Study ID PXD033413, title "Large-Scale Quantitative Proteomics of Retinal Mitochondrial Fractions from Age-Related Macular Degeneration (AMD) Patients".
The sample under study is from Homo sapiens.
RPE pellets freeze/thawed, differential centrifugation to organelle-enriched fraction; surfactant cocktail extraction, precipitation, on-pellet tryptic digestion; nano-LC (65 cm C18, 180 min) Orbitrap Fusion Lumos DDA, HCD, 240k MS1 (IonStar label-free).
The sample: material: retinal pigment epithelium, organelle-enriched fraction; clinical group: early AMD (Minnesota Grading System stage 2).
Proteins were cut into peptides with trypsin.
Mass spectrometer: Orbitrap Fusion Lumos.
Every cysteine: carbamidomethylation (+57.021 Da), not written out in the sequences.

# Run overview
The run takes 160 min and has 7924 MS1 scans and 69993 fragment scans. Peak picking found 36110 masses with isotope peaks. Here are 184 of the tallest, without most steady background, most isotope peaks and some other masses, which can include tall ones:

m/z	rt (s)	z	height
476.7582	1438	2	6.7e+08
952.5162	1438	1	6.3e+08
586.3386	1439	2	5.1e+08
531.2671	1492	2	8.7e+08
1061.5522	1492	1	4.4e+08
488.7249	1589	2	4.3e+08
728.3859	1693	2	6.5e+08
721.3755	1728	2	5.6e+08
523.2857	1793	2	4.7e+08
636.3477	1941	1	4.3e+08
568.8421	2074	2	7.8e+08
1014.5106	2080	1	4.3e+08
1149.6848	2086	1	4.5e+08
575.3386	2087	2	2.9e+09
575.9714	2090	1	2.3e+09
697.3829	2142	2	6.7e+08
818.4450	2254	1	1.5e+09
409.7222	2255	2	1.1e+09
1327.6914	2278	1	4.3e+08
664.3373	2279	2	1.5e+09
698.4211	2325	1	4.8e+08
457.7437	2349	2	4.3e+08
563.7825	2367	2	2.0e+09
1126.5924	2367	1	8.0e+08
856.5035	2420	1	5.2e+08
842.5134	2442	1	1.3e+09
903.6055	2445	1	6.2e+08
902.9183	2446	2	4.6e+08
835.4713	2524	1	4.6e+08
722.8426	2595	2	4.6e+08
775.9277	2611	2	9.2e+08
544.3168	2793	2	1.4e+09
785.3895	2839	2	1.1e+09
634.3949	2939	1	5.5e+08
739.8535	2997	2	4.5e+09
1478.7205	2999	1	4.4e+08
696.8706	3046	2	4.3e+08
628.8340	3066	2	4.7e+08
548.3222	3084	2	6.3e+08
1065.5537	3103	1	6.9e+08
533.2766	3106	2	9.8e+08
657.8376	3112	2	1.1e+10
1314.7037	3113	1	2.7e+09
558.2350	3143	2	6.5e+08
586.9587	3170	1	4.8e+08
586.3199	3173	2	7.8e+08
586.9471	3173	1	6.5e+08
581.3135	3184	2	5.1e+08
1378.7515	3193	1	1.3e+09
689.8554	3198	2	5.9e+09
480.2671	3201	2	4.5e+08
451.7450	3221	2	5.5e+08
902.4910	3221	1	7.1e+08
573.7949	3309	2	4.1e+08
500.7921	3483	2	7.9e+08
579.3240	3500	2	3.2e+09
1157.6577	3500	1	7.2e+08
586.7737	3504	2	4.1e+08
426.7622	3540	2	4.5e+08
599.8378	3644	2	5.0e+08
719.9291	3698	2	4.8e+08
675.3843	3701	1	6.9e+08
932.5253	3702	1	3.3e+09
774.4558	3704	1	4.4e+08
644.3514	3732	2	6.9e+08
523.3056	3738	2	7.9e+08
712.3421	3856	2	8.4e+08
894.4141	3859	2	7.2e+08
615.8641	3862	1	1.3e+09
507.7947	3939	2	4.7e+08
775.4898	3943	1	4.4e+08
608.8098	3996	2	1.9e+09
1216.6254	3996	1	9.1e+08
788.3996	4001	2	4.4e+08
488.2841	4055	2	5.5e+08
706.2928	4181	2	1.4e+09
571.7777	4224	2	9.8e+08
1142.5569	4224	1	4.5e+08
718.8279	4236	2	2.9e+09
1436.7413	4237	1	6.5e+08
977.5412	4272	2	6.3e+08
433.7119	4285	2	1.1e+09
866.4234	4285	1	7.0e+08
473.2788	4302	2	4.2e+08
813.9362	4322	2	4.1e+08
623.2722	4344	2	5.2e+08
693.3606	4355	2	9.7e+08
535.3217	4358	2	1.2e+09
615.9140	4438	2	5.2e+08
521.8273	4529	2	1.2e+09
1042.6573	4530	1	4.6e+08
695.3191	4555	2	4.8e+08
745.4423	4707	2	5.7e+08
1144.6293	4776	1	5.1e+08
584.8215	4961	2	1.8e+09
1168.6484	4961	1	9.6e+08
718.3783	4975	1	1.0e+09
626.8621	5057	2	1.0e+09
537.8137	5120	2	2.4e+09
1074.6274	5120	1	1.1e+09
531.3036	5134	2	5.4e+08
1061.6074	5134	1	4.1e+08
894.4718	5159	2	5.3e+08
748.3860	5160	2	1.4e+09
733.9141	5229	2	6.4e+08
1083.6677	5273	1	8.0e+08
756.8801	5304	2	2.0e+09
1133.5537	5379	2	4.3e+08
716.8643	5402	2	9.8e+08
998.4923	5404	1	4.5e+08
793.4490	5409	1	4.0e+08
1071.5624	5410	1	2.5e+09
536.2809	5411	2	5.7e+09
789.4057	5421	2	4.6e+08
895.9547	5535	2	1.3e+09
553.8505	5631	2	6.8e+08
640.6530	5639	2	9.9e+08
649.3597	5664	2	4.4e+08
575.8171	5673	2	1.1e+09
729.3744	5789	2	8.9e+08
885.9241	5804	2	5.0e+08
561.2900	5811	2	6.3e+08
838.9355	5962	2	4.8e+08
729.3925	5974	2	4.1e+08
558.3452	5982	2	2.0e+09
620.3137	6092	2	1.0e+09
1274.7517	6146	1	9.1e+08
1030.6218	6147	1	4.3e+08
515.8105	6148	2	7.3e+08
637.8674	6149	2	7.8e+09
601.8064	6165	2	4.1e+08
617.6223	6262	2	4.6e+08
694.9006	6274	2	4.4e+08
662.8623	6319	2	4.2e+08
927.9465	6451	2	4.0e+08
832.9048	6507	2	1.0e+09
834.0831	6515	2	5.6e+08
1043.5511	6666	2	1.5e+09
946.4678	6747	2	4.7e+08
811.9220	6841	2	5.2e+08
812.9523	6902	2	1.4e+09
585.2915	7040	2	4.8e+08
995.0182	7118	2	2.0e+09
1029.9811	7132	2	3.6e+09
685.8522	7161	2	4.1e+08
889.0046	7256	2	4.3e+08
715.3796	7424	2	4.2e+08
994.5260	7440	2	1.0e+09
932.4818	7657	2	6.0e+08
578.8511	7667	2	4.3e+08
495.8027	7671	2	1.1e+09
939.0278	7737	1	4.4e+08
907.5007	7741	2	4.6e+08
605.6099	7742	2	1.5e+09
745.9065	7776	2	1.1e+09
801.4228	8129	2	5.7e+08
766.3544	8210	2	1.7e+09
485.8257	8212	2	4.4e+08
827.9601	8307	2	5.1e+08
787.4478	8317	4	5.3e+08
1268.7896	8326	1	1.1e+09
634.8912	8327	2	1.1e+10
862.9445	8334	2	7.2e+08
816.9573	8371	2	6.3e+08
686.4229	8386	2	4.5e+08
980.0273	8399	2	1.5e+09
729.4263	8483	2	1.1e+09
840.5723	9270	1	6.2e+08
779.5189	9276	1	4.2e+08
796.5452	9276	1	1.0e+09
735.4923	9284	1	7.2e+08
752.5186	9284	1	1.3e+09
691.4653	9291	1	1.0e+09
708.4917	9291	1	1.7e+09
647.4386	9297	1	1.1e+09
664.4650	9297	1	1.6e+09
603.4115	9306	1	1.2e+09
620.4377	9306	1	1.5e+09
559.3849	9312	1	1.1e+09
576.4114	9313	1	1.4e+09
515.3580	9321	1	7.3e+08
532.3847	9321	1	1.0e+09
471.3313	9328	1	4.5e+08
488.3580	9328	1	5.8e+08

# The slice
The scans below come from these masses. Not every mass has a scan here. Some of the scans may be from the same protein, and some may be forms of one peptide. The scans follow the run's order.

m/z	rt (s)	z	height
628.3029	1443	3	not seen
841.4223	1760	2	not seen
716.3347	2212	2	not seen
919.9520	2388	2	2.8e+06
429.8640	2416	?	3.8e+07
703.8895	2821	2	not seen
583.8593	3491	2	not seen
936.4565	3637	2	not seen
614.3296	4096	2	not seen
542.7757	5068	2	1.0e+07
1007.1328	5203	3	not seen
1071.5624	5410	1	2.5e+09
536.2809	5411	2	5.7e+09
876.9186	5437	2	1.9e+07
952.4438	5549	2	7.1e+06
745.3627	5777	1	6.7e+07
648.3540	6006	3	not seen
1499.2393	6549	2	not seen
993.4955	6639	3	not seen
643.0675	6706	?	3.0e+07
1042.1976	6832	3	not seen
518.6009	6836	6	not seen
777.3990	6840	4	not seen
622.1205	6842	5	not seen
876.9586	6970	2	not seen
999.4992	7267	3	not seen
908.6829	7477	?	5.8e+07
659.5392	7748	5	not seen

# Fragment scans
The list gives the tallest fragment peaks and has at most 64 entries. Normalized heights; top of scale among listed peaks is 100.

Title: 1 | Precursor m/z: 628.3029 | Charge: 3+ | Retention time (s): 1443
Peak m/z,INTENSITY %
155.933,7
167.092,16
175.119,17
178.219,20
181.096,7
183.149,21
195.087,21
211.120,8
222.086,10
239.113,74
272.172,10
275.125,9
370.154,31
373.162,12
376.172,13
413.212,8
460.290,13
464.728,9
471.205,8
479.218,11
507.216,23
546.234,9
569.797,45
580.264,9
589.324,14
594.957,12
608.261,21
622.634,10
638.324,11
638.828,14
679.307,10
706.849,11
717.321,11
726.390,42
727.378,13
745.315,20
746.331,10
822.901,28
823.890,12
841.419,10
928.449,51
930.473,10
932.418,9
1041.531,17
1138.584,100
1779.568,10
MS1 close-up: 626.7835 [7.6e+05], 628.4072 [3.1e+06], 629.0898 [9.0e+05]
Potential peptides: {"THMTHHPISDHEATLR": "99%"}
Source protein: HLA class I histocompatibility antigen, A alpha chain (HLA-A, P04439) (or a close relative)
Labelled peaks: 175.119 is y1; 211.120 is a2; 239.113 is b2; 275.125 is HH internal; 370.154 is b3; 373.162 is b6 2+; 376.172 is THH internal; 460.290 is y4; 464.728 is y8 2+; 471.205 is b4; 507.216 is HMTH internal; 569.797 is y10 2+; 580.264 is a5; 589.324 is y5; 608.261 is b5; 622.634 is prec-NH3 3+; 638.324 is y11 2+; 638.828 is y11 2+ isotope; 679.307 is PISDHE internal; 706.849 is y12 2+; 717.321 is a6; 726.390 is y6; 745.315 is b6; 822.901 is y14 2+; 841.419 is y7; 928.449 is y8; 1041.531 is y9; 1138.584 is y10

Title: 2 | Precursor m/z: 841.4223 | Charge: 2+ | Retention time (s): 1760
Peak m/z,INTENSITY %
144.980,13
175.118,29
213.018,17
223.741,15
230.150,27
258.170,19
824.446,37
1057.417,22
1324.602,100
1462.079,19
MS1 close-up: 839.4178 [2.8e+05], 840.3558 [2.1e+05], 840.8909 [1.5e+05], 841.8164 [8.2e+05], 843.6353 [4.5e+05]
Potential peptides: {"TKKPGISDVTDYSDR": "60%"}
Source protein: Tyrosine-protein phosphatase non-receptor type 13 (PTPN13, Q12923), if the peptide is right
Labelled peaks: 175.118 is y1; 230.150 is b2; 1324.602 is y12

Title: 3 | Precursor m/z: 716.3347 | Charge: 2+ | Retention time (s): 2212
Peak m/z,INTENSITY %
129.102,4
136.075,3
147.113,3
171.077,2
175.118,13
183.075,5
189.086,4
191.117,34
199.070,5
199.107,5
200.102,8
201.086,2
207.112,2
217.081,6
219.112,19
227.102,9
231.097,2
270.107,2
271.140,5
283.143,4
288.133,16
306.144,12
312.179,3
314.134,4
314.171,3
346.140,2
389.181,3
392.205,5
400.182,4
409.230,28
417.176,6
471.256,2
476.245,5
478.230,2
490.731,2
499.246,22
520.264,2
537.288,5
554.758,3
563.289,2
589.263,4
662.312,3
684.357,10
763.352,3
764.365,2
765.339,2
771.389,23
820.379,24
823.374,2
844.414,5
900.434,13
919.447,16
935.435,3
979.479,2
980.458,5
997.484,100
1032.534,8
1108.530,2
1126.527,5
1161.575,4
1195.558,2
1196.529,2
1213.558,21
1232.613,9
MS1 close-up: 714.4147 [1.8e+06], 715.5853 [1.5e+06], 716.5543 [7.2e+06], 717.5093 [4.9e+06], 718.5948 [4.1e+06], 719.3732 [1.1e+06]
Potential peptides: {"AFSEPESFQPHR": "99%"}
Source protein: Sterol 26-hydroxylase, mitochondrial (CYP27A1, Q02318)
Labelled peaks: 175.118 is y1; 189.086 is SE-CO internal; 191.117 is a2; 199.070 is SE-H2O internal; 199.107 is EP-CO internal; 217.081 is SE internal; 219.112 is b2; 227.102 is EP internal; 288.133 is b3-H2O; 306.144 is b3; 312.179 is y2; 314.134 is SEP internal; 392.205 is y3-NH3; 409.230 is y3; 417.176 is b4-H2O; 490.731 is y8-NH3 2+; 499.246 is y8 2+; 520.264 is y4-NH3; 537.288 is y4; 554.758 is y9-H2O 2+; 589.263 is PESFQ internal; 684.357 is y5; 771.389 is y6; 900.434 is y7; 979.479 is y8-H2O; 980.458 is y8-NH3; 997.484 is y8; 1126.527 is y9; 1195.558 is y10-H2O; 1196.529 is y10-NH3; 1213.558 is y10

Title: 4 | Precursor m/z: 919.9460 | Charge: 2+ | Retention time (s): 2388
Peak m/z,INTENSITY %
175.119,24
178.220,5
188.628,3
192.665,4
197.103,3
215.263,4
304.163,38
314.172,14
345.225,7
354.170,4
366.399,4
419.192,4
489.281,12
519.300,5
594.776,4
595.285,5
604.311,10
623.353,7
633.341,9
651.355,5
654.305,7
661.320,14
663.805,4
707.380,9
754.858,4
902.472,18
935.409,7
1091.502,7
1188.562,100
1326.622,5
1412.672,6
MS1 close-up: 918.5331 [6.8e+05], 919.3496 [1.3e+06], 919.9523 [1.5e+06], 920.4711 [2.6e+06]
Potential peptides: {"VVDLSHPGVSEDDQVSR": "90%"}
Source protein: UDP-glucose 6-dehydrogenase (UGDH, O60701)
Labelled peaks: 175.119 is y1; 314.172 is b3; 489.281 is y4; 594.776 is y11 2+; 604.311 is y5; 623.353 is a6; 633.341 is b6-H2O; 651.355 is b6; 654.305 is y12-H2O 2+; 754.858 is y14-NH3 2+; 935.409 is y8; 1091.502 is y10; 1188.562 is y11; 1412.672 is y13

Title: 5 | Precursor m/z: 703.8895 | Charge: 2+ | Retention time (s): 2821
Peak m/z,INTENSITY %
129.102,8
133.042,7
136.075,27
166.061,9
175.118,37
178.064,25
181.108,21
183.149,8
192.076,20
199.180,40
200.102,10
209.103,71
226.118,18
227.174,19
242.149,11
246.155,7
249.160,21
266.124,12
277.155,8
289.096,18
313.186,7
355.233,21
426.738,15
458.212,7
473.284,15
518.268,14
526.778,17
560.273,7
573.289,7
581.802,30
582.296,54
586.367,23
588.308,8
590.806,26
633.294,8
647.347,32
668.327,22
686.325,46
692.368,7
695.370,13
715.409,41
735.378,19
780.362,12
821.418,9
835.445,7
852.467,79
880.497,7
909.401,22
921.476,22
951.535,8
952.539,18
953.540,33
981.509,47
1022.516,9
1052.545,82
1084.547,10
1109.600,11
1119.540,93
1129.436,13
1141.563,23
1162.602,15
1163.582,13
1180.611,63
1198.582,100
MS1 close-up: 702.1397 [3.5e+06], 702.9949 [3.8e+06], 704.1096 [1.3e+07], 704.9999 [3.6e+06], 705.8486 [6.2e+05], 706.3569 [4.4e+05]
Potential peptides: {"ILQAEHELNLAR": "99%"}
Source protein: NADH dehydrogenase [ubiquinone] 1 alpha subcomplex subunit 5 (NDUFA5, Q16718)
Labelled peaks: 175.118 is y1; 199.180 is a2; 200.102 is QA internal; 227.174 is b2; 242.149 is LQ internal; 246.155 is y2; 313.186 is LQA internal; 355.233 is b3; 426.738 is y7 2+; 473.284 is y4; 518.268 is y9-NH3 2+; 526.778 is y9 2+; 581.802 is y10-H2O 2+; 582.296 is y10-NH3 2+; 586.367 is y5; 590.806 is y10 2+; 647.347 is y11 2+; 692.368 is b6; 695.370 is prec-NH3 2+; 715.409 is y6; 821.418 is b7; 835.445 is y7-NH3; 852.467 is y7; 981.509 is y8; 1052.545 is y9; 1162.602 is y10-H2O; 1163.582 is y10-NH3; 1180.611 is y10

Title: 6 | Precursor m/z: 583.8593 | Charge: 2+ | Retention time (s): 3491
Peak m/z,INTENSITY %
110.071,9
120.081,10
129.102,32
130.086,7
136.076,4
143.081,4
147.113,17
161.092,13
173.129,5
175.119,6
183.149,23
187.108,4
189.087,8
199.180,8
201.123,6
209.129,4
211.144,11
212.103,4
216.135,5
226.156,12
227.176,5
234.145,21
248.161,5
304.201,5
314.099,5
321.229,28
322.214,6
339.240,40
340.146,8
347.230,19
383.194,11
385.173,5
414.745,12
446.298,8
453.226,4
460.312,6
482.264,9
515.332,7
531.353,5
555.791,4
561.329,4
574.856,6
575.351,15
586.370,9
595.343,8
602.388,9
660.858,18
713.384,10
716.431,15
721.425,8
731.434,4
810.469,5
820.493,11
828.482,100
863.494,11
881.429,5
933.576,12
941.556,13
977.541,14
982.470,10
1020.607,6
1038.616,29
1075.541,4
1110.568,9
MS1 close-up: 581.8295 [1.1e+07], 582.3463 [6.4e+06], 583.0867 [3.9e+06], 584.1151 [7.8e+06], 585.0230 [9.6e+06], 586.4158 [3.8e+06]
Potential peptides: {"KPIPGIDVLSK": "99%"}
Source protein: Tyrosine-protein phosphatase non-receptor type 13 (PTPN13, Q12923)
Labelled peaks: 129.102 is y1-H2O; 130.086 is y1-NH3; 147.113 is y1; 173.129 is LS-CO internal; 183.149 is PI-CO internal; 201.123 is LS internal; 209.129 is b2-NH3; 211.144 is PI internal; 216.135 is y2-H2O; 226.156 is b2; 234.145 is y2; 321.229 is b3-H2O; 322.214 is b3-NH3; 339.240 is b3; 347.230 is y3; 383.194 is PGID internal; 414.745 is y8 2+; 446.298 is y4; 482.264 is PGIDV internal; 561.329 is y5; 574.856 is prec-H2O 2+; 575.351 is prec-NH3 2+; 595.343 is PGIDVL internal; 721.425 is b7; 731.434 is y7; 810.469 is y8-H2O; 820.493 is b8; 828.482 is y8; 933.576 is b9; 941.556 is y9; 1020.607 is b10; 1038.616 is y10

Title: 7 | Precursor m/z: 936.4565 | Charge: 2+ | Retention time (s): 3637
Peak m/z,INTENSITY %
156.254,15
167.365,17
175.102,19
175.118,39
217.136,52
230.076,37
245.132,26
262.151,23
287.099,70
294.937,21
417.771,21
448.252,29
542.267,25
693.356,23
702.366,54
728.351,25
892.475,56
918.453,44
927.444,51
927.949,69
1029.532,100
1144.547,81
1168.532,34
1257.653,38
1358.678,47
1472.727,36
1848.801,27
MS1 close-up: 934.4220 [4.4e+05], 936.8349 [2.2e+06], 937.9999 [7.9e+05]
Potential peptides: {"DNGLNTLDHTTEISVSR": "99%"}
Source protein: Dystrobrevin beta (DTNB, O60941)
Labelled peaks: 175.118 is y1; 230.076 is b2; 262.151 is y2; 287.099 is b3; 448.252 is y4; 728.351 is b7; 892.475 is y8; 927.444 is prec-H2O 2+; 927.949 is prec-NH3 2+; 1029.532 is y9; 1144.547 is y10; 1257.653 is y11; 1358.678 is y12; 1472.727 is y13

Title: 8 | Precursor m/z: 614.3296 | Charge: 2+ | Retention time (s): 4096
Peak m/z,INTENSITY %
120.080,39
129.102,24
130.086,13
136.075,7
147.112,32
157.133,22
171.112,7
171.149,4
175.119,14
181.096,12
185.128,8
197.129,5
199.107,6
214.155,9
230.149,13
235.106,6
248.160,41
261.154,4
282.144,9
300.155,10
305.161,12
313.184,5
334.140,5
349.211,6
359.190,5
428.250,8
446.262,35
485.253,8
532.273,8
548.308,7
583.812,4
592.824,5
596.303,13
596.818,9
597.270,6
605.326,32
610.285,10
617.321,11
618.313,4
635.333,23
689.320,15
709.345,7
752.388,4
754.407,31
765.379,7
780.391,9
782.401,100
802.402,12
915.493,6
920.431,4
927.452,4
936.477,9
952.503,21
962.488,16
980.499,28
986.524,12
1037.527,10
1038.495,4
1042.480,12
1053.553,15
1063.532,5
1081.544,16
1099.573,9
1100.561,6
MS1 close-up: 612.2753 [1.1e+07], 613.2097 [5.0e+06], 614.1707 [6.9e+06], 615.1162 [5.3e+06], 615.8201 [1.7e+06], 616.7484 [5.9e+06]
Potential peptides: {"RMFLSFPTTK": "99%"}
Source protein: Hemoglobin subunit alpha (HBA1, P69905) (or a close relative)
Labelled peaks: 120.080 is immonium F; 129.102 is y1-H2O; 130.086 is y1-NH3; 147.112 is y1; 171.112 is PT-CO internal; 181.096 is PT-H2O internal; 199.107 is PT internal; 230.149 is y2-H2O; 235.106 is SF internal; 248.160 is y2; 282.144 is PTT-H2O internal; 300.155 is PTT internal; 349.211 is y3; 428.250 is y4-H2O; 446.262 is y4; 532.273 is b9-H2O 2+; 548.308 is b4; 605.326 is prec-H2O 2+; 617.321 is b5-H2O; 618.313 is b5-NH3; 635.333 is b5; 754.407 is a6; 765.379 is b6-NH3; 782.401 is b6; 952.503 is a8; 962.488 is b8-H2O; 980.499 is b8; 1053.553 is y9-H2O; 1063.532 is b9-H2O; 1081.544 is b9

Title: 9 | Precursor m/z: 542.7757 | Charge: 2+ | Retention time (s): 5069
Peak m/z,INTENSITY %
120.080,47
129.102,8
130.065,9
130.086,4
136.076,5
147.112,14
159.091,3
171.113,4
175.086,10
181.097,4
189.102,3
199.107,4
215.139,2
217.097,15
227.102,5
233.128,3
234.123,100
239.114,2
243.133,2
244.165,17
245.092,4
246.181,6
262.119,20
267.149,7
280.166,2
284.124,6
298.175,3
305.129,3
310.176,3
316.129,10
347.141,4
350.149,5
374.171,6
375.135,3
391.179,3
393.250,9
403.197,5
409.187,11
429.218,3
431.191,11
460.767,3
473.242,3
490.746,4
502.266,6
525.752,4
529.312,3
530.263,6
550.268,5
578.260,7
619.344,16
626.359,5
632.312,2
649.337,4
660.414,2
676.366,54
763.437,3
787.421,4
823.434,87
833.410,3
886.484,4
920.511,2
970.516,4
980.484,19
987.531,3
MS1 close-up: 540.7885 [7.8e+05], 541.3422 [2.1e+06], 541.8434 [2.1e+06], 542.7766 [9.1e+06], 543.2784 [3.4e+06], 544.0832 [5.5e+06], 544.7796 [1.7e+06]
Potential peptides: {"NFFGPEFVK": "99%"}
Source protein: Tyrosine-protein phosphatase non-receptor type 13 (PTPN13, Q12923)
Labelled peaks: 120.080 is immonium F; 129.102 is y1-H2O; 130.086 is y1-NH3; 147.112 is y1; 199.107 is PE-CO internal; 227.102 is PE internal; 234.123 is a2; 245.092 is b2-NH3; 246.181 is y2; 262.119 is b2; 284.124 is GPE internal; 310.176 is y5 2+; 374.171 is PEF internal; 391.179 is b3-H2O; 393.250 is y3; 409.187 is b3; 431.191 is FGPE internal; 473.242 is PEFV internal; 619.344 is y5; 676.366 is y6; 823.434 is y7

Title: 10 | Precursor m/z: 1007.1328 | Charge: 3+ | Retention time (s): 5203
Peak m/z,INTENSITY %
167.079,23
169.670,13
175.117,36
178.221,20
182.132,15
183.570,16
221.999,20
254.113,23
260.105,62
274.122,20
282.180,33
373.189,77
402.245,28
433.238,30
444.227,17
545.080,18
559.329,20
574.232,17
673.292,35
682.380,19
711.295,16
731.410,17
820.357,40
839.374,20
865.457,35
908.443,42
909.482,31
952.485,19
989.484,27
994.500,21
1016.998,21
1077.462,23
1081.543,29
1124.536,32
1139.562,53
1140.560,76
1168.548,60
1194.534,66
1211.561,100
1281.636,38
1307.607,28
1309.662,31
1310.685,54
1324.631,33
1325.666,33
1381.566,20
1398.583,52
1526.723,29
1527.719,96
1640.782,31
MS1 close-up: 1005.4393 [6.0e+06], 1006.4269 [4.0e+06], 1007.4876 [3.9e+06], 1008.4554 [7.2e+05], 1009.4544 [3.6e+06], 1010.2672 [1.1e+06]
Potential peptides: {"TYHGDVFSTSSESPSIISSESDFR(+0.98)QVR": "40%"}
Source protein: Tyrosine-protein phosphatase non-receptor type 13 (PTPN13, Q12923), if the peptide is right
Labelled peaks: 175.117 is y1; 402.245 is y3; 559.329 is y4; 574.232 is b5; 673.292 is b6; 820.357 is b7; 839.374 is b16-H2O 2+; 908.443 is y7; 1077.462 is b10-H2O; 1124.536 is y9; 1194.534 is y10-NH3; 1211.561 is y10; 1307.607 is y11-NH3; 1324.631 is y11; 1398.583 is b13

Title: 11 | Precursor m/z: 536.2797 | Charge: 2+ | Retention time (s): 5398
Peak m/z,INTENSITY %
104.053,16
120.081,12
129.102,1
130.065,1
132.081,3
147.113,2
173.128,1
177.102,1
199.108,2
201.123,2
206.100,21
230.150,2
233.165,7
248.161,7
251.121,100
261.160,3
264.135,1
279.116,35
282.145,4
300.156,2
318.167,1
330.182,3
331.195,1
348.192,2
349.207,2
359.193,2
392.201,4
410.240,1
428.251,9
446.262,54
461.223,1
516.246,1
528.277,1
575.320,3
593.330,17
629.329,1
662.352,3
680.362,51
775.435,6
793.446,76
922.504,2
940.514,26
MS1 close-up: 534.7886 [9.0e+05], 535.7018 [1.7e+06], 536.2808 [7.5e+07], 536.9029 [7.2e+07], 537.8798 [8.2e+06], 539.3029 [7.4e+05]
Relative to scan 8, this peptide measures about 156.10 Da lighter. Shared peaks include scan 8's y1, y2, y3 and y4. Shifted by that mass: that scan's b4 to 392.201 (b3 here).
Potential peptides: {"MFLSFPTTK": "99%"}
Source protein: Hemoglobin subunit alpha (HBA1, P69905) (or a close relative)
Labelled peaks: 104.053 is immonium M; 120.081 is immonium F; 129.102 is y1-H2O; 147.113 is y1; 173.128 is LS-CO internal; 199.108 is PT internal; 201.123 is LS internal; 230.150 is y2-H2O; 233.165 is FL-CO internal; 248.161 is y2; 251.121 is a2; 261.160 is FL internal; 279.116 is b2; 282.145 is PTT-H2O internal; 300.156 is PTT internal; 330.182 is FLS-H2O internal; 331.195 is y3-H2O; 348.192 is FLS internal; 349.207 is y3; 392.201 is b3; 428.251 is y4-H2O; 446.262 is y4; 461.223 is b4-H2O; 575.320 is y5-H2O; 593.330 is y5; 662.352 is y6-H2O; 680.362 is y6; 775.435 is y7-H2O; 793.446 is y7; 922.504 is y8-H2O; 940.514 is y8

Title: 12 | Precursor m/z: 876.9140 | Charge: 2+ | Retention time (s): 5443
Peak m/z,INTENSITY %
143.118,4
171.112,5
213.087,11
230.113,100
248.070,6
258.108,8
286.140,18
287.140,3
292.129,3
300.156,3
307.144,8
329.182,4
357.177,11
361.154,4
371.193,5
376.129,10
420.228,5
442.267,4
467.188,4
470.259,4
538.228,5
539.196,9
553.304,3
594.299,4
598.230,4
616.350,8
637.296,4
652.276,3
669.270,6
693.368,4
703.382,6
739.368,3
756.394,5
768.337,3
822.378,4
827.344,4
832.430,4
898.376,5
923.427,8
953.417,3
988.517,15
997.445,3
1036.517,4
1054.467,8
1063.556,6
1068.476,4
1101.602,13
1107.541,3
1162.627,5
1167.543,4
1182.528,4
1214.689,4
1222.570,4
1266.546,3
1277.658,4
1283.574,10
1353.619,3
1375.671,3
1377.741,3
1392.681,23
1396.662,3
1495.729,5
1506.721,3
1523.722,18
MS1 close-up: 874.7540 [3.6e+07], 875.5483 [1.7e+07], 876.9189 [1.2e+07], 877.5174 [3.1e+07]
Potential peptides: {"VADALTNAVAHVDDMPN": "99%"}
Source protein: Hemoglobin subunit alpha (HBA1, P69905) (or a close relative)
Labelled peaks: 143.118 is a2; 171.112 is b2; 213.087 is y2-NH3; 230.113 is y2; 258.108 is ADA internal; 286.140 is b3; 300.156 is DAL internal; 329.182 is a4; 357.177 is b4; 361.154 is y3; 371.193 is ADAL internal; 442.267 is a5; 467.188 is HVDD internal; 470.259 is b5; 553.304 is b6-H2O; 739.368 is b8-NH3; 756.394 is b8; 827.344 is y7; 898.376 is y8; 997.445 is y9; 1063.556 is b11; 1068.476 is y10; 1162.627 is b12; 1182.528 is y11; 1266.546 is y12-NH3; 1277.658 is b13; 1283.574 is y12; 1375.671 is b14-NH3; 1392.681 is b14; 1396.662 is y13; 1495.729 is a15; 1523.722 is b15

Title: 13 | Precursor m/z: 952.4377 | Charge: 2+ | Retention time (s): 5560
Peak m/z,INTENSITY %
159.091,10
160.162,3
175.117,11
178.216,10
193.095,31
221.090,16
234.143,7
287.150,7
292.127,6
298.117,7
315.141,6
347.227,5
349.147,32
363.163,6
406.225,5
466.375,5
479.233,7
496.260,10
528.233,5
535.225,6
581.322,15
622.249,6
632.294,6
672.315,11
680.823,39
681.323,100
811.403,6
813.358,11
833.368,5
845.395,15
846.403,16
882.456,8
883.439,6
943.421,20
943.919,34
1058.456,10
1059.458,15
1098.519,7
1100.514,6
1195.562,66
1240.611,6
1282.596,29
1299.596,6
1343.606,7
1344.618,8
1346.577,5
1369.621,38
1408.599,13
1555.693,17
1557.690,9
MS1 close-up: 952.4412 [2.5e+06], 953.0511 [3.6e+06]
Potential peptides: {"GYQWSSPSEATESFLSK": "99%"}
Source protein: Acyl-coenzyme A diphosphatase NUDT19 (NUDT19, A8MXV4)
Labelled peaks: 159.091 is immonium W; 193.095 is a2; 221.090 is b2; 234.143 is y2; 287.150 is QW-CO internal; 292.127 is YQ internal; 315.141 is QW internal; 347.227 is y3; 349.147 is b3; 535.225 is b4; 581.322 is y5; 622.249 is b5; 811.403 is y7; 833.368 is y15-H2O 2+; 882.456 is y8; 943.421 is prec-H2O 2+; 943.919 is prec-NH3 2+; 1098.519 is y10; 1195.562 is y11; 1282.596 is y12; 1369.621 is y13; 1555.693 is y14

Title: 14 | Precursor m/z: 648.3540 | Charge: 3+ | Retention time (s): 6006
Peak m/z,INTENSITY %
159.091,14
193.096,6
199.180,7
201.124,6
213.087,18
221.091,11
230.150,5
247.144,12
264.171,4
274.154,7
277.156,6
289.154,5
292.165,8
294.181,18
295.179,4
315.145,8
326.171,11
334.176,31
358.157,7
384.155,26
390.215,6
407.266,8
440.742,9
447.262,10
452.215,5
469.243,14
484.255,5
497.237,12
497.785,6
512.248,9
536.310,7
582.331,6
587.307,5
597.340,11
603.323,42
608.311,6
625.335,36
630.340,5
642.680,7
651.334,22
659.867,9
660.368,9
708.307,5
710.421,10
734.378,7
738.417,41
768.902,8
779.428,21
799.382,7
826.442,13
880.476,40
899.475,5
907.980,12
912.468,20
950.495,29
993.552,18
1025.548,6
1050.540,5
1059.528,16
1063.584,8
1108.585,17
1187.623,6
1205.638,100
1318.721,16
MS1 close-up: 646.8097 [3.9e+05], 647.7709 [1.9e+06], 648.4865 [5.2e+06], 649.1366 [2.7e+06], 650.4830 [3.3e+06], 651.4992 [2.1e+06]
Potential peptides: {"KYGYILPDITKDELFK": "99%"}
Source protein: Large ribosomal subunit protein uL15m (MRPL15, Q9P015)
Labelled peaks: 193.096 is YG-CO internal; 213.087 is PD internal; 221.091 is YG internal; 230.150 is TK internal; 264.171 is a2; 274.154 is b2-H2O; 277.156 is y2-NH3; 292.165 is b2; 294.181 is y2; 326.171 is y5 2+; 334.176 is GYI internal; 358.157 is DEL internal; 384.155 is YGY internal; 390.215 is y6 2+; 407.266 is y3; 440.742 is y7 2+; 447.262 is GYIL internal; 484.255 is a4; 497.237 is YGYI internal; 512.248 is b4; 536.310 is y4; 597.340 is a5; 603.323 is y10 2+; 608.311 is b5-NH3; 625.335 is b5; 642.680 is prec-NH3 3+; 651.334 is y5; 659.867 is y11 2+; 660.368 is y11 2+ isotope; 710.421 is a6; 738.417 is b6; 768.902 is b13 2+; 779.428 is y6; 826.442 is y14 2+; 880.476 is y7; 899.475 is y15-NH3 2+; 907.980 is y15 2+; 950.495 is b8; 993.552 is y8; 1063.584 is b9; 1108.585 is y9; 1187.623 is y10-H2O; 1205.638 is y10; 1318.721 is y11

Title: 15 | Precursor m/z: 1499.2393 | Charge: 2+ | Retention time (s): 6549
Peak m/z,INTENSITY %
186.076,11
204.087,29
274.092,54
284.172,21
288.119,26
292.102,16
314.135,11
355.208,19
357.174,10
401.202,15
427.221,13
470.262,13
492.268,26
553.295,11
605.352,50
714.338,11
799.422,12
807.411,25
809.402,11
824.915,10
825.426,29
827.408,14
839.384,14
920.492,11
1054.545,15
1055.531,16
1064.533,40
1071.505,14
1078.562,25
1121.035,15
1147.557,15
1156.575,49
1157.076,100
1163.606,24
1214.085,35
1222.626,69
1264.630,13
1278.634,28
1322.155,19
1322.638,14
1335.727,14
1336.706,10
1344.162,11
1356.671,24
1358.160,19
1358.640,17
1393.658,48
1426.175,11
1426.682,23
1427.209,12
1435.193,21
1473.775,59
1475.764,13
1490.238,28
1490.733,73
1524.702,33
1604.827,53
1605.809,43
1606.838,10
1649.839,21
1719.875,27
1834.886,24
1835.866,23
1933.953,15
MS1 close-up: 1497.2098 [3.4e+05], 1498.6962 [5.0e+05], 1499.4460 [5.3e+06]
Potential peptides: {"VADALTN(+0.98)AVAHVDDMPNALSALSDLHAHK": "98%"}
Source protein: Hemoglobin subunit alpha (HBA1, P69905) (or a close relative)
Labelled peaks: 284.172 is y2; 288.119 is TN(+0.98)A internal; 355.208 is y3; 357.174 is b4; 401.202 is DALT internal; 470.262 is b5; 492.268 is y4; 553.295 is b6-H2O; 605.352 is y5; 807.411 is y7; 920.492 is y8; 1064.533 is b11; 1071.505 is y20 2+; 1078.562 is y10; 1147.557 is y22-H2O 2+; 1156.575 is y22 2+; 1157.076 is y22 2+ isotope; 1163.606 is b12; 1214.085 is y23 2+; 1264.630 is y24 2+; 1278.634 is b13; 1322.155 is b26 2+; 1356.671 is y26 2+; 1393.658 is b14; 1426.175 is b28 2+; 1426.682 is b28 2+ isotope; 1473.775 is y14; 1490.238 is prec-H2O 2+; 1490.733 is prec-NH3 2+; 1524.702 is b15; 1604.827 is y15; 1719.875 is y16; 1834.886 is y17; 1933.953 is y18

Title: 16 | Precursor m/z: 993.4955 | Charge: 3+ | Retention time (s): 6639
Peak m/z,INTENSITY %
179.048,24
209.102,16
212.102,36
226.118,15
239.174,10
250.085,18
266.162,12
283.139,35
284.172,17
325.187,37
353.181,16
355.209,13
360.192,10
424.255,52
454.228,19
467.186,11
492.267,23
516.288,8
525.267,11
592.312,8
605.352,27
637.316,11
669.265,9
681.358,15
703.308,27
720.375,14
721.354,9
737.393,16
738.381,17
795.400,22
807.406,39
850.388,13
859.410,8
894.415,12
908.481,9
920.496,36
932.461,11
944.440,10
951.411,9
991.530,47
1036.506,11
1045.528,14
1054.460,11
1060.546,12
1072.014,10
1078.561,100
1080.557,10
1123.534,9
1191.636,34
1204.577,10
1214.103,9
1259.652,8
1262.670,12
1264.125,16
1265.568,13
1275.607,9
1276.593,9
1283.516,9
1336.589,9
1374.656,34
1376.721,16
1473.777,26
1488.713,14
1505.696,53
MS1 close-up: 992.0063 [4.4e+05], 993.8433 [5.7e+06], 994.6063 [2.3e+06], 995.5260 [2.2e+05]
Against scan 15, this peptide measures about 19.00 Da lighter. Shared peaks include that scan's y2, y3, y4, y5, y7, y8, y10 and y14. Shifted by that mass: that scan's b11 to 1045.528, b13 to 1259.652, b14 to 1374.656, b15 to 1505.696.
Potential peptides: {"VAD(-18.01)ALTNAVAHVDDMPNALSALSDLHAHK": "75%", "VADALT(-18.01)NAVAHVDDMPNALSALSDLHAHK": "5%"}
Source protein: Hemoglobin subunit alpha (HBA1, P69905) (or a close relative), if the peptide is right
Labelled peaks (first sequence): 209.102 is AH internal; 212.102 is PN internal; 266.162 is y2-H2O; 283.139 is PNA internal; 284.172 is y2; 353.181 is AD(-18.01)AL internal; 355.209 is y3; 467.186 is HVDD internal; 492.267 is y4; 605.352 is y5; 720.375 is y6; 721.354 is b8-NH3; 737.393 is y14 2+; 738.381 is b8; 807.406 is y7; 850.388 is b17-NH3 2+; 894.415 is b18 2+; 908.481 is b10; 920.496 is y8; 991.530 is y9; 1045.528 is b11; 1060.546 is y10-H2O; 1078.561 is y10; 1191.636 is y11; 1204.577 is y23-H2O 2+; 1259.652 is b13; 1262.670 is y12; 1264.125 is y24 2+; 1374.656 is b14; 1376.721 is y13; 1473.777 is y14; 1505.696 is b15

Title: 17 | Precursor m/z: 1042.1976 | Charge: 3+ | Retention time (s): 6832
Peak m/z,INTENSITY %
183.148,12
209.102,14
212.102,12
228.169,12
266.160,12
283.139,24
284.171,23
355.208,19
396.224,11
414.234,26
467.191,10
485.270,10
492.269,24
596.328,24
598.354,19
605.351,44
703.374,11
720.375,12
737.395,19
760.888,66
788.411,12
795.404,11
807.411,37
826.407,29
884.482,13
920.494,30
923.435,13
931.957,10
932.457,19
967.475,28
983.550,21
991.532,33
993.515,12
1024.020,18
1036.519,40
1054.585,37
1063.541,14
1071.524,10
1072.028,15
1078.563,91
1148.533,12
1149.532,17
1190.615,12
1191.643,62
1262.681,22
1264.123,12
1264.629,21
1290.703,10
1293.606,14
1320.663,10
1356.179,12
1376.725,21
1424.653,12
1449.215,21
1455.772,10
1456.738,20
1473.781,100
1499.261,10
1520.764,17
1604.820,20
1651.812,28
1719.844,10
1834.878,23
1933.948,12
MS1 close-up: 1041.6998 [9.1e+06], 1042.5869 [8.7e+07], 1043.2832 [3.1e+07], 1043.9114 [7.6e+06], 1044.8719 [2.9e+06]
Relative to scan 15, this peptide measures about 127.11 Da heavier. Recurring here: that scan's y7, y8, y10, y14, y15, y16, y17 and y20 2+. Moved by the same mass: scan 15's b11 to 1191.643 (b12 here), b12 to 1290.703 (b13 here), b14 to 1520.764 (b15 here), b15 to 1651.812 (b16 here).
Potential peptides: {"KVADALTNAVAHVDDMPNALSALSDLHAHK": "99%"}
Source protein: Hemoglobin subunit alpha (HBA1, P69905) (or a close relative)
Labelled peaks: 209.102 is AH internal; 212.102 is PN internal; 228.169 is b2; 266.160 is y2-H2O; 283.139 is PNA internal; 284.171 is y2; 355.208 is y3; 396.224 is b4-H2O; 414.234 is b4; 467.191 is HVDD internal; 485.270 is b5; 492.269 is y4; 596.328 is b12 2+; 598.354 is b6; 605.351 is y5; 703.374 is b14 2+; 720.375 is y6; 737.395 is y14 2+; 760.888 is b15 2+; 807.411 is y7; 826.407 is b16 2+; 884.482 is b9; 920.494 is y8; 923.435 is b18-NH3 2+; 931.957 is b18 2+; 932.457 is b18 2+ isotope; 967.475 is b19 2+; 983.550 is b10; 991.532 is y9; 1024.020 is b20 2+; 1036.519 is prec-NH3 3+; 1054.585 is b11; 1071.524 is y20 2+; 1072.028 is y20 2+ isotope; 1078.563 is y10; 1191.643 is b12; 1262.681 is y12; 1264.123 is y24 2+; 1264.629 is y24 2+ isotope; 1290.703 is b13; 1320.663 is y25 2+; 1356.179 is y26 2+; 1376.725 is y13; 1449.215 is y28 2+; 1455.772 is y14-H2O; 1473.781 is y14; 1520.764 is b15; 1604.820 is y15; 1651.812 is b16; 1719.844 is y16; 1834.878 is y17; 1933.948 is b19

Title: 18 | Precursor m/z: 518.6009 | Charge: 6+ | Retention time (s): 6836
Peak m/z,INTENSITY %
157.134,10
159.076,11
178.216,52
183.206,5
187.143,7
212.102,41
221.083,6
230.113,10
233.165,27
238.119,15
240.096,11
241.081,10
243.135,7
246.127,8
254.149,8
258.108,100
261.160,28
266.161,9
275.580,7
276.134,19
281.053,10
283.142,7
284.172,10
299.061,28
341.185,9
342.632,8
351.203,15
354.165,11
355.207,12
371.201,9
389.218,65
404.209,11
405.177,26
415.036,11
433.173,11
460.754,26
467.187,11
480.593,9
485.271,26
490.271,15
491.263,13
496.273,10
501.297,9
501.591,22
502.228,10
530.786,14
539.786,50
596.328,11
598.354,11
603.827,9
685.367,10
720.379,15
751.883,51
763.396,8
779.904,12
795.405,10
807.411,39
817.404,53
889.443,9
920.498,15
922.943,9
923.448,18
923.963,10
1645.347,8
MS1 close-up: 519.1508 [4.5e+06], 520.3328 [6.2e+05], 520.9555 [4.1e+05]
Potential peptides: {"KVADALTNAVAHVD(-18.01)DMPNALSALSDLHAHK": "15%", "KVADALTNAVAHVDD(-18.01)MPNALSALSDLHAHK": "15%", "KVADALT(-18.01)NAVAHVDDMPNALSALSDLHAHK": "10%"}
Source protein: Hemoglobin subunit alpha (HBA1, P69905) (or a close relative), if the peptide is right
Labelled peaks (first sequence): 258.108 is ADA internal; 266.161 is y2-H2O; 283.142 is PNA internal; 284.172 is y2; 355.207 is y3; 404.209 is y7 2+; 460.754 is y8 2+; 485.271 is b5; 496.273 is y9 2+; 501.591 is b15 3+; 530.786 is y10-H2O 2+; 539.786 is y10 2+; 596.328 is b12 2+; 598.354 is b6; 685.367 is b14-H2O 2+; 720.379 is y6; 751.883 is b15 2+; 807.411 is y7; 817.404 is b16 2+; 920.498 is y8; 922.943 is b18 2+; 923.448 is b18 2+ isotope

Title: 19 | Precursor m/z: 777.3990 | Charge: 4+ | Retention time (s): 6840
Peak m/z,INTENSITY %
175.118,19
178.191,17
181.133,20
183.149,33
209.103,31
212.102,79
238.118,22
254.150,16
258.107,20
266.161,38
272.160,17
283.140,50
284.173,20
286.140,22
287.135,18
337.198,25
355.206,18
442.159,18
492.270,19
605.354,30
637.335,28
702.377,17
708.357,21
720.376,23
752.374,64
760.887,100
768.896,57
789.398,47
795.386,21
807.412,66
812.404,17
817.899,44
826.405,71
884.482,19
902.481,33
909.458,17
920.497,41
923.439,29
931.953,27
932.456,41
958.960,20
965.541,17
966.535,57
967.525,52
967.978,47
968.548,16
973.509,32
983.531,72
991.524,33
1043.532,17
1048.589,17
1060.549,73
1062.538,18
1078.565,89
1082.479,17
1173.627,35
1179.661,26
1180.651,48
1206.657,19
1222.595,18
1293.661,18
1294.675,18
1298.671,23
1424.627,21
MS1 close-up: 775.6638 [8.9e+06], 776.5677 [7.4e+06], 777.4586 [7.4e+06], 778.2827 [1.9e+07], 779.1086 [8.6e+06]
Potential peptides: unidentified

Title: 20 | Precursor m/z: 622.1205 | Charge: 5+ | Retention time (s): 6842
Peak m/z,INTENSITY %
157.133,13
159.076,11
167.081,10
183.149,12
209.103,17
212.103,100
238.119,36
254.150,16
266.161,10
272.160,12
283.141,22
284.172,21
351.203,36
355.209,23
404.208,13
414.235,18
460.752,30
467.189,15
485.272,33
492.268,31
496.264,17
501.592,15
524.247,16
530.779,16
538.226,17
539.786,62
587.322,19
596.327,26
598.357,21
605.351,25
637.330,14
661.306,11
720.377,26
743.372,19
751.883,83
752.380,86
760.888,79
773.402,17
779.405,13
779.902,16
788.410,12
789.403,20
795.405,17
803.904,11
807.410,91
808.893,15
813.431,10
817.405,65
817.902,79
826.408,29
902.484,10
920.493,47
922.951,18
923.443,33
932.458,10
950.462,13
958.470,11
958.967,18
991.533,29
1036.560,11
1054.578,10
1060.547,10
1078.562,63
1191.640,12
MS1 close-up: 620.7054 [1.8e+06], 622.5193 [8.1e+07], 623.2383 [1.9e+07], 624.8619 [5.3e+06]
Against scan 17, this peptide measures about 18.00 Da lighter. Shared peaks include scan 17's y3, y4, y5, y6, y7, y8, y9 and y10. Moved by the same mass, divided by the ion's charge: that scan's b12 2+ to 587.322, b15 2+ to 751.883, b16 2+ to 817.405, b18 2+ to 922.951, b19 2+ to 958.470.
Potential peptides: {"KVADALT(-18.01)NAVAHVDDMPNALSALSDLHAHK": "50%", "KVADALTNAVAHVDD(-18.01)MPNALSALSDLHAHK": "15%", "KVADALTNAVAHVD(-18.01)DMPNALSALSDLHAHK": "15%"}
Source protein: Hemoglobin subunit alpha (HBA1, P69905) (or a close relative), if the peptide is right
Labelled peaks (first sequence): 159.076 is SA internal; 209.103 is AH internal; 212.103 is PN internal; 254.150 is ALS-H2O internal; 266.161 is y2-H2O; 272.160 is ALS internal; 283.141 is PNA internal; 284.172 is y2; 355.209 is y3; 404.208 is y7 2+; 414.235 is b4; 460.752 is y8 2+; 467.189 is HVDD internal; 485.272 is b5; 492.268 is y4; 496.264 is y9 2+; 501.592 is b15 3+; 530.779 is y10-H2O 2+; 539.786 is y10 2+; 587.322 is b12 2+; 596.327 is y11 2+; 598.357 is b6; 605.351 is y5; 720.377 is y6; 743.372 is b15-NH3 2+; 751.883 is b15 2+; 752.380 is b15 2+ isotope; 789.403 is y7-H2O; 807.410 is y7; 808.893 is b16-NH3 2+; 817.405 is b16 2+; 817.902 is b16 2+ isotope; 902.484 is y8-H2O; 920.493 is y8; 922.951 is b18 2+; 958.470 is b19 2+; 958.967 is y18-NH3 2+; 991.533 is y9; 1060.547 is y10-H2O; 1078.562 is y10; 1191.640 is y11

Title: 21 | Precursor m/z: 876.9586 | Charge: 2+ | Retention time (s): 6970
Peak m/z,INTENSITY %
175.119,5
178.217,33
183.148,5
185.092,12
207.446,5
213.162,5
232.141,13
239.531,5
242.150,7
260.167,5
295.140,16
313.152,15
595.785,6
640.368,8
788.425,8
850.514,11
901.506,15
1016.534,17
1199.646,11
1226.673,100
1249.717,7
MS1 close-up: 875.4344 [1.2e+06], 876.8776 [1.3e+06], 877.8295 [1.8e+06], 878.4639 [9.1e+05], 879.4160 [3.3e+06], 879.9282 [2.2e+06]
Potential peptides: {"VDPSQPIDLTQLVN(+0.98)GR": "90%"}
Source protein: Large ribosomal subunit protein uL15m (MRPL15, Q9P015)
Labelled peaks: 175.119 is y1; 185.092 is PS internal; 232.141 is y2; 242.150 is QL internal; 295.140 is PSQ-H2O internal; 313.152 is PSQ internal; 788.425 is y7; 901.506 is y8; 1016.534 is y9; 1226.673 is y11

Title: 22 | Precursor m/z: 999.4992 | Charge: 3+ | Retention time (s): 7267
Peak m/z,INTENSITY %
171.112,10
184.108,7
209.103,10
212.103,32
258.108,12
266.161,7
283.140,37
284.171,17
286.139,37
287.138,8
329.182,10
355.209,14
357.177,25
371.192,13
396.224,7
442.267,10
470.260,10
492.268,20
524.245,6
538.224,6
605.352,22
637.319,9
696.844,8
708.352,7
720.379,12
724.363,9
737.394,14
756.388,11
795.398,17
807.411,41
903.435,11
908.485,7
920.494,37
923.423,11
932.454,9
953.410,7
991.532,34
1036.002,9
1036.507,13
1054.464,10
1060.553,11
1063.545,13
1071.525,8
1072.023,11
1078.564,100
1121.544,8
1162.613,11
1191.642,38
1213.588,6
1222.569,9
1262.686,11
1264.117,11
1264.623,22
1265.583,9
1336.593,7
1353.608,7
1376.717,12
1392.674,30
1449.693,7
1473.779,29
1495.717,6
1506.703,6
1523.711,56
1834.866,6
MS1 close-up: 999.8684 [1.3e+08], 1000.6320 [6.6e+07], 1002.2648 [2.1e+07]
Relative to scan 15, the neutral mass is about 0.99 Da lighter. Recurring here: scan 15's y4, y5, y7, y8, y10, y14, y17 and y20 2+. Shifted by that mass, divided by the ion's charge: that scan's b11 to 1063.545, b12 to 1162.613, b14 to 1392.674, b15 to 1523.711, y23 2+ to 1213.588.
Potential peptides: {"VADALTNAVAHVDDMPNALSALSDLHAHK": "99%"}
Source protein: Hemoglobin subunit alpha (HBA1, P69905) (or a close relative)
Labelled peaks: 171.112 is b2; 184.108 is PN-CO internal; 209.103 is AH internal; 212.103 is PN internal; 258.108 is ADA internal; 266.161 is y2-H2O; 283.140 is PNA internal; 284.171 is y2; 286.139 is b3; 329.182 is a4; 355.209 is y3; 357.177 is b4; 371.192 is ADAL internal; 396.224 is PNAL internal; 442.267 is a5; 470.260 is b5; 492.268 is y4; 605.352 is y5; 696.844 is b14 2+; 720.379 is y6; 737.394 is y14 2+; 756.388 is b8; 807.411 is y7; 903.435 is b18 2+; 908.485 is b10-H2O; 920.494 is y8; 991.532 is y9; 1036.002 is y19 2+; 1036.507 is y19 2+ isotope; 1060.553 is y10-H2O; 1063.545 is b11; 1071.525 is y20 2+; 1072.023 is y20 2+ isotope; 1078.564 is y10; 1162.613 is b12; 1191.642 is y11; 1213.588 is y23 2+; 1262.686 is y12; 1264.117 is y24 2+; 1264.623 is y24 2+ isotope; 1376.717 is y13; 1392.674 is b14; 1473.779 is y14; 1495.717 is a15; 1523.711 is b15; 1834.866 is y17

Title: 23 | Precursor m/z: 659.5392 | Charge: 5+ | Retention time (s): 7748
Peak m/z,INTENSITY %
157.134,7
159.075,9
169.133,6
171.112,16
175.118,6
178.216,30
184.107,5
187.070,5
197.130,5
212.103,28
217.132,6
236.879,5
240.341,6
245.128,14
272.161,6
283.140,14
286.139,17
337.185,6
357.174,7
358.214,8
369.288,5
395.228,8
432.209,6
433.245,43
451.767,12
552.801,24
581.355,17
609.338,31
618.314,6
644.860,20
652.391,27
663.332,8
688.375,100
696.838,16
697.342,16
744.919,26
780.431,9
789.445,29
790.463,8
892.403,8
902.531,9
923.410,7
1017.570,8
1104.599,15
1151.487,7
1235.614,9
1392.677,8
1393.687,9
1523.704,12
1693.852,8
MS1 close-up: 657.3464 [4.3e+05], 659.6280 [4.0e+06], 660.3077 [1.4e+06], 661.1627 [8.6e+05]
Against scan 22, the neutral mass is about 297.18 Da heavier. Recurring here: that scan's b2, b3, b4, b14, b14 2+ and b15. Moved by the same mass: scan 22's y2 to 581.355 (y4 here), y3 to 652.391 (y5 here), y4 to 789.445 (y6 here), y5 to 902.531 (y7 here), y6 to 1017.570 (y8 here).
Potential peptides: {"VADALTNAVAHVDDMPNALSALSDLHAHK(+27.99)LR": "90%"}
Source protein: Hemoglobin subunit alpha (HBA1, P69905) (or a close relative)
Labelled peaks: 159.075 is SA internal; 171.112 is b2; 175.118 is y1; 184.107 is PN-CO internal; 187.070 is AD internal; 212.103 is PN internal; 272.161 is ALS internal; 283.140 is PNA internal; 286.139 is b3; 357.174 is b4; 395.228 is y6 2+; 451.767 is y7 2+; 552.801 is y9 2+; 581.355 is y4; 609.338 is y10 2+; 644.860 is y11 2+; 652.391 is y5; 688.375 is y12 2+; 696.838 is b14 2+; 697.342 is b14 2+ isotope; 744.919 is y13 2+; 780.431 is y14 2+; 789.445 is y6; 902.531 is y7; 1017.570 is y8; 1104.599 is y9; 1392.677 is b14; 1393.687 is b14 isotope; 1523.704 is b15

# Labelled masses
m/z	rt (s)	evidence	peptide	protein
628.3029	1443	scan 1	THMTHHPISDHEATLR	HLA-A (or a close relative)
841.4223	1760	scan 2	TKKPGISDVTDYSDR (uncertain)	PTPN13, if the peptide is right
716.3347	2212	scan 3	AFSEPESFQPHR	CYP27A1
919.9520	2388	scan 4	VVDLSHPGVSEDDQVSR	UGDH
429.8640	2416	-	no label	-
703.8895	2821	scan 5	ILQAEHELNLAR	NDUFA5
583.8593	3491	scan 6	KPIPGIDVLSK	PTPN13
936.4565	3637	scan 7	DNGLNTLDHTTEISVSR	DTNB
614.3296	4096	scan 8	RMFLSFPTTK	HBA1 (or a close relative)
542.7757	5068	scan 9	NFFGPEFVK	PTPN13
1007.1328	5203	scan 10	TYHGDVFSTSSESPSIISSESDFR(+0.98)QVR (only a guess)	PTPN13, if the peptide is right
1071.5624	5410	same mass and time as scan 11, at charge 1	MFLSFPTTK	HBA1 (or a close relative)
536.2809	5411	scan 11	MFLSFPTTK	HBA1 (or a close relative)
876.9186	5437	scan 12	VADALTNAVAHVDDMPN	HBA1 (or a close relative)
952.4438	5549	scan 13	GYQWSSPSEATESFLSK	NUDT19
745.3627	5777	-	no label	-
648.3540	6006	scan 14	KYGYILPDITKDELFK	MRPL15
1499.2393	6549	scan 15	VADALTN(+0.98)AVAHVDDMPNALSALSDLHAHK	HBA1 (or a close relative)
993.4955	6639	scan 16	VAD(-18.01)ALTNAVAHVDDMPNALSALSDLHAHK (uncertain)	HBA1 (or a close relative), if the peptide is right
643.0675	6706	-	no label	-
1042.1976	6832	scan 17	KVADALTNAVAHVDDMPNALSALSDLHAHK	HBA1 (or a close relative)
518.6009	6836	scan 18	KVADALTNAVAHVD(-18.01)DMPNALSALSDLHAHK (only a guess)	HBA1 (or a close relative), if the peptide is right
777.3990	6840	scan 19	no label	-
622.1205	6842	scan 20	KVADALT(-18.01)NAVAHVDDMPNALSALSDLHAHK (uncertain)	HBA1 (or a close relative), if the peptide is right
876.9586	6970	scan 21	VDPSQPIDLTQLVN(+0.98)GR	MRPL15
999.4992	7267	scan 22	VADALTNAVAHVDDMPNALSALSDLHAHK	HBA1 (or a close relative)
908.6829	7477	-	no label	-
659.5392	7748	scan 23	VADALTNAVAHVDDMPNALSALSDLHAHK(+27.99)LR	HBA1 (or a close relative)

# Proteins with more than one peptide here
- Scans 6 and 9: 2 peptides of Tyrosine-protein phosphatase non-receptor type 13 (PTPN13, Q12923). These scans cover residues 285-295 and 537-545 of its 2485 residues. Scans 2 and 10 may belong here too.
- Scans 8, 11, 12, 15, 17, 22 and 23: 6 peptides of Hemoglobin subunit alpha (HBA1, P69905). These scans cover residues 32-41 and 62-93 of its 142 residues. Scans 16, 18 and 20 may belong here too.
- Scans 14 and 21: 2 peptides of Large ribosomal subunit protein uL15m (MRPL15, Q9P015). These scans cover residues 110-125 and 239-254 of its 296 residues.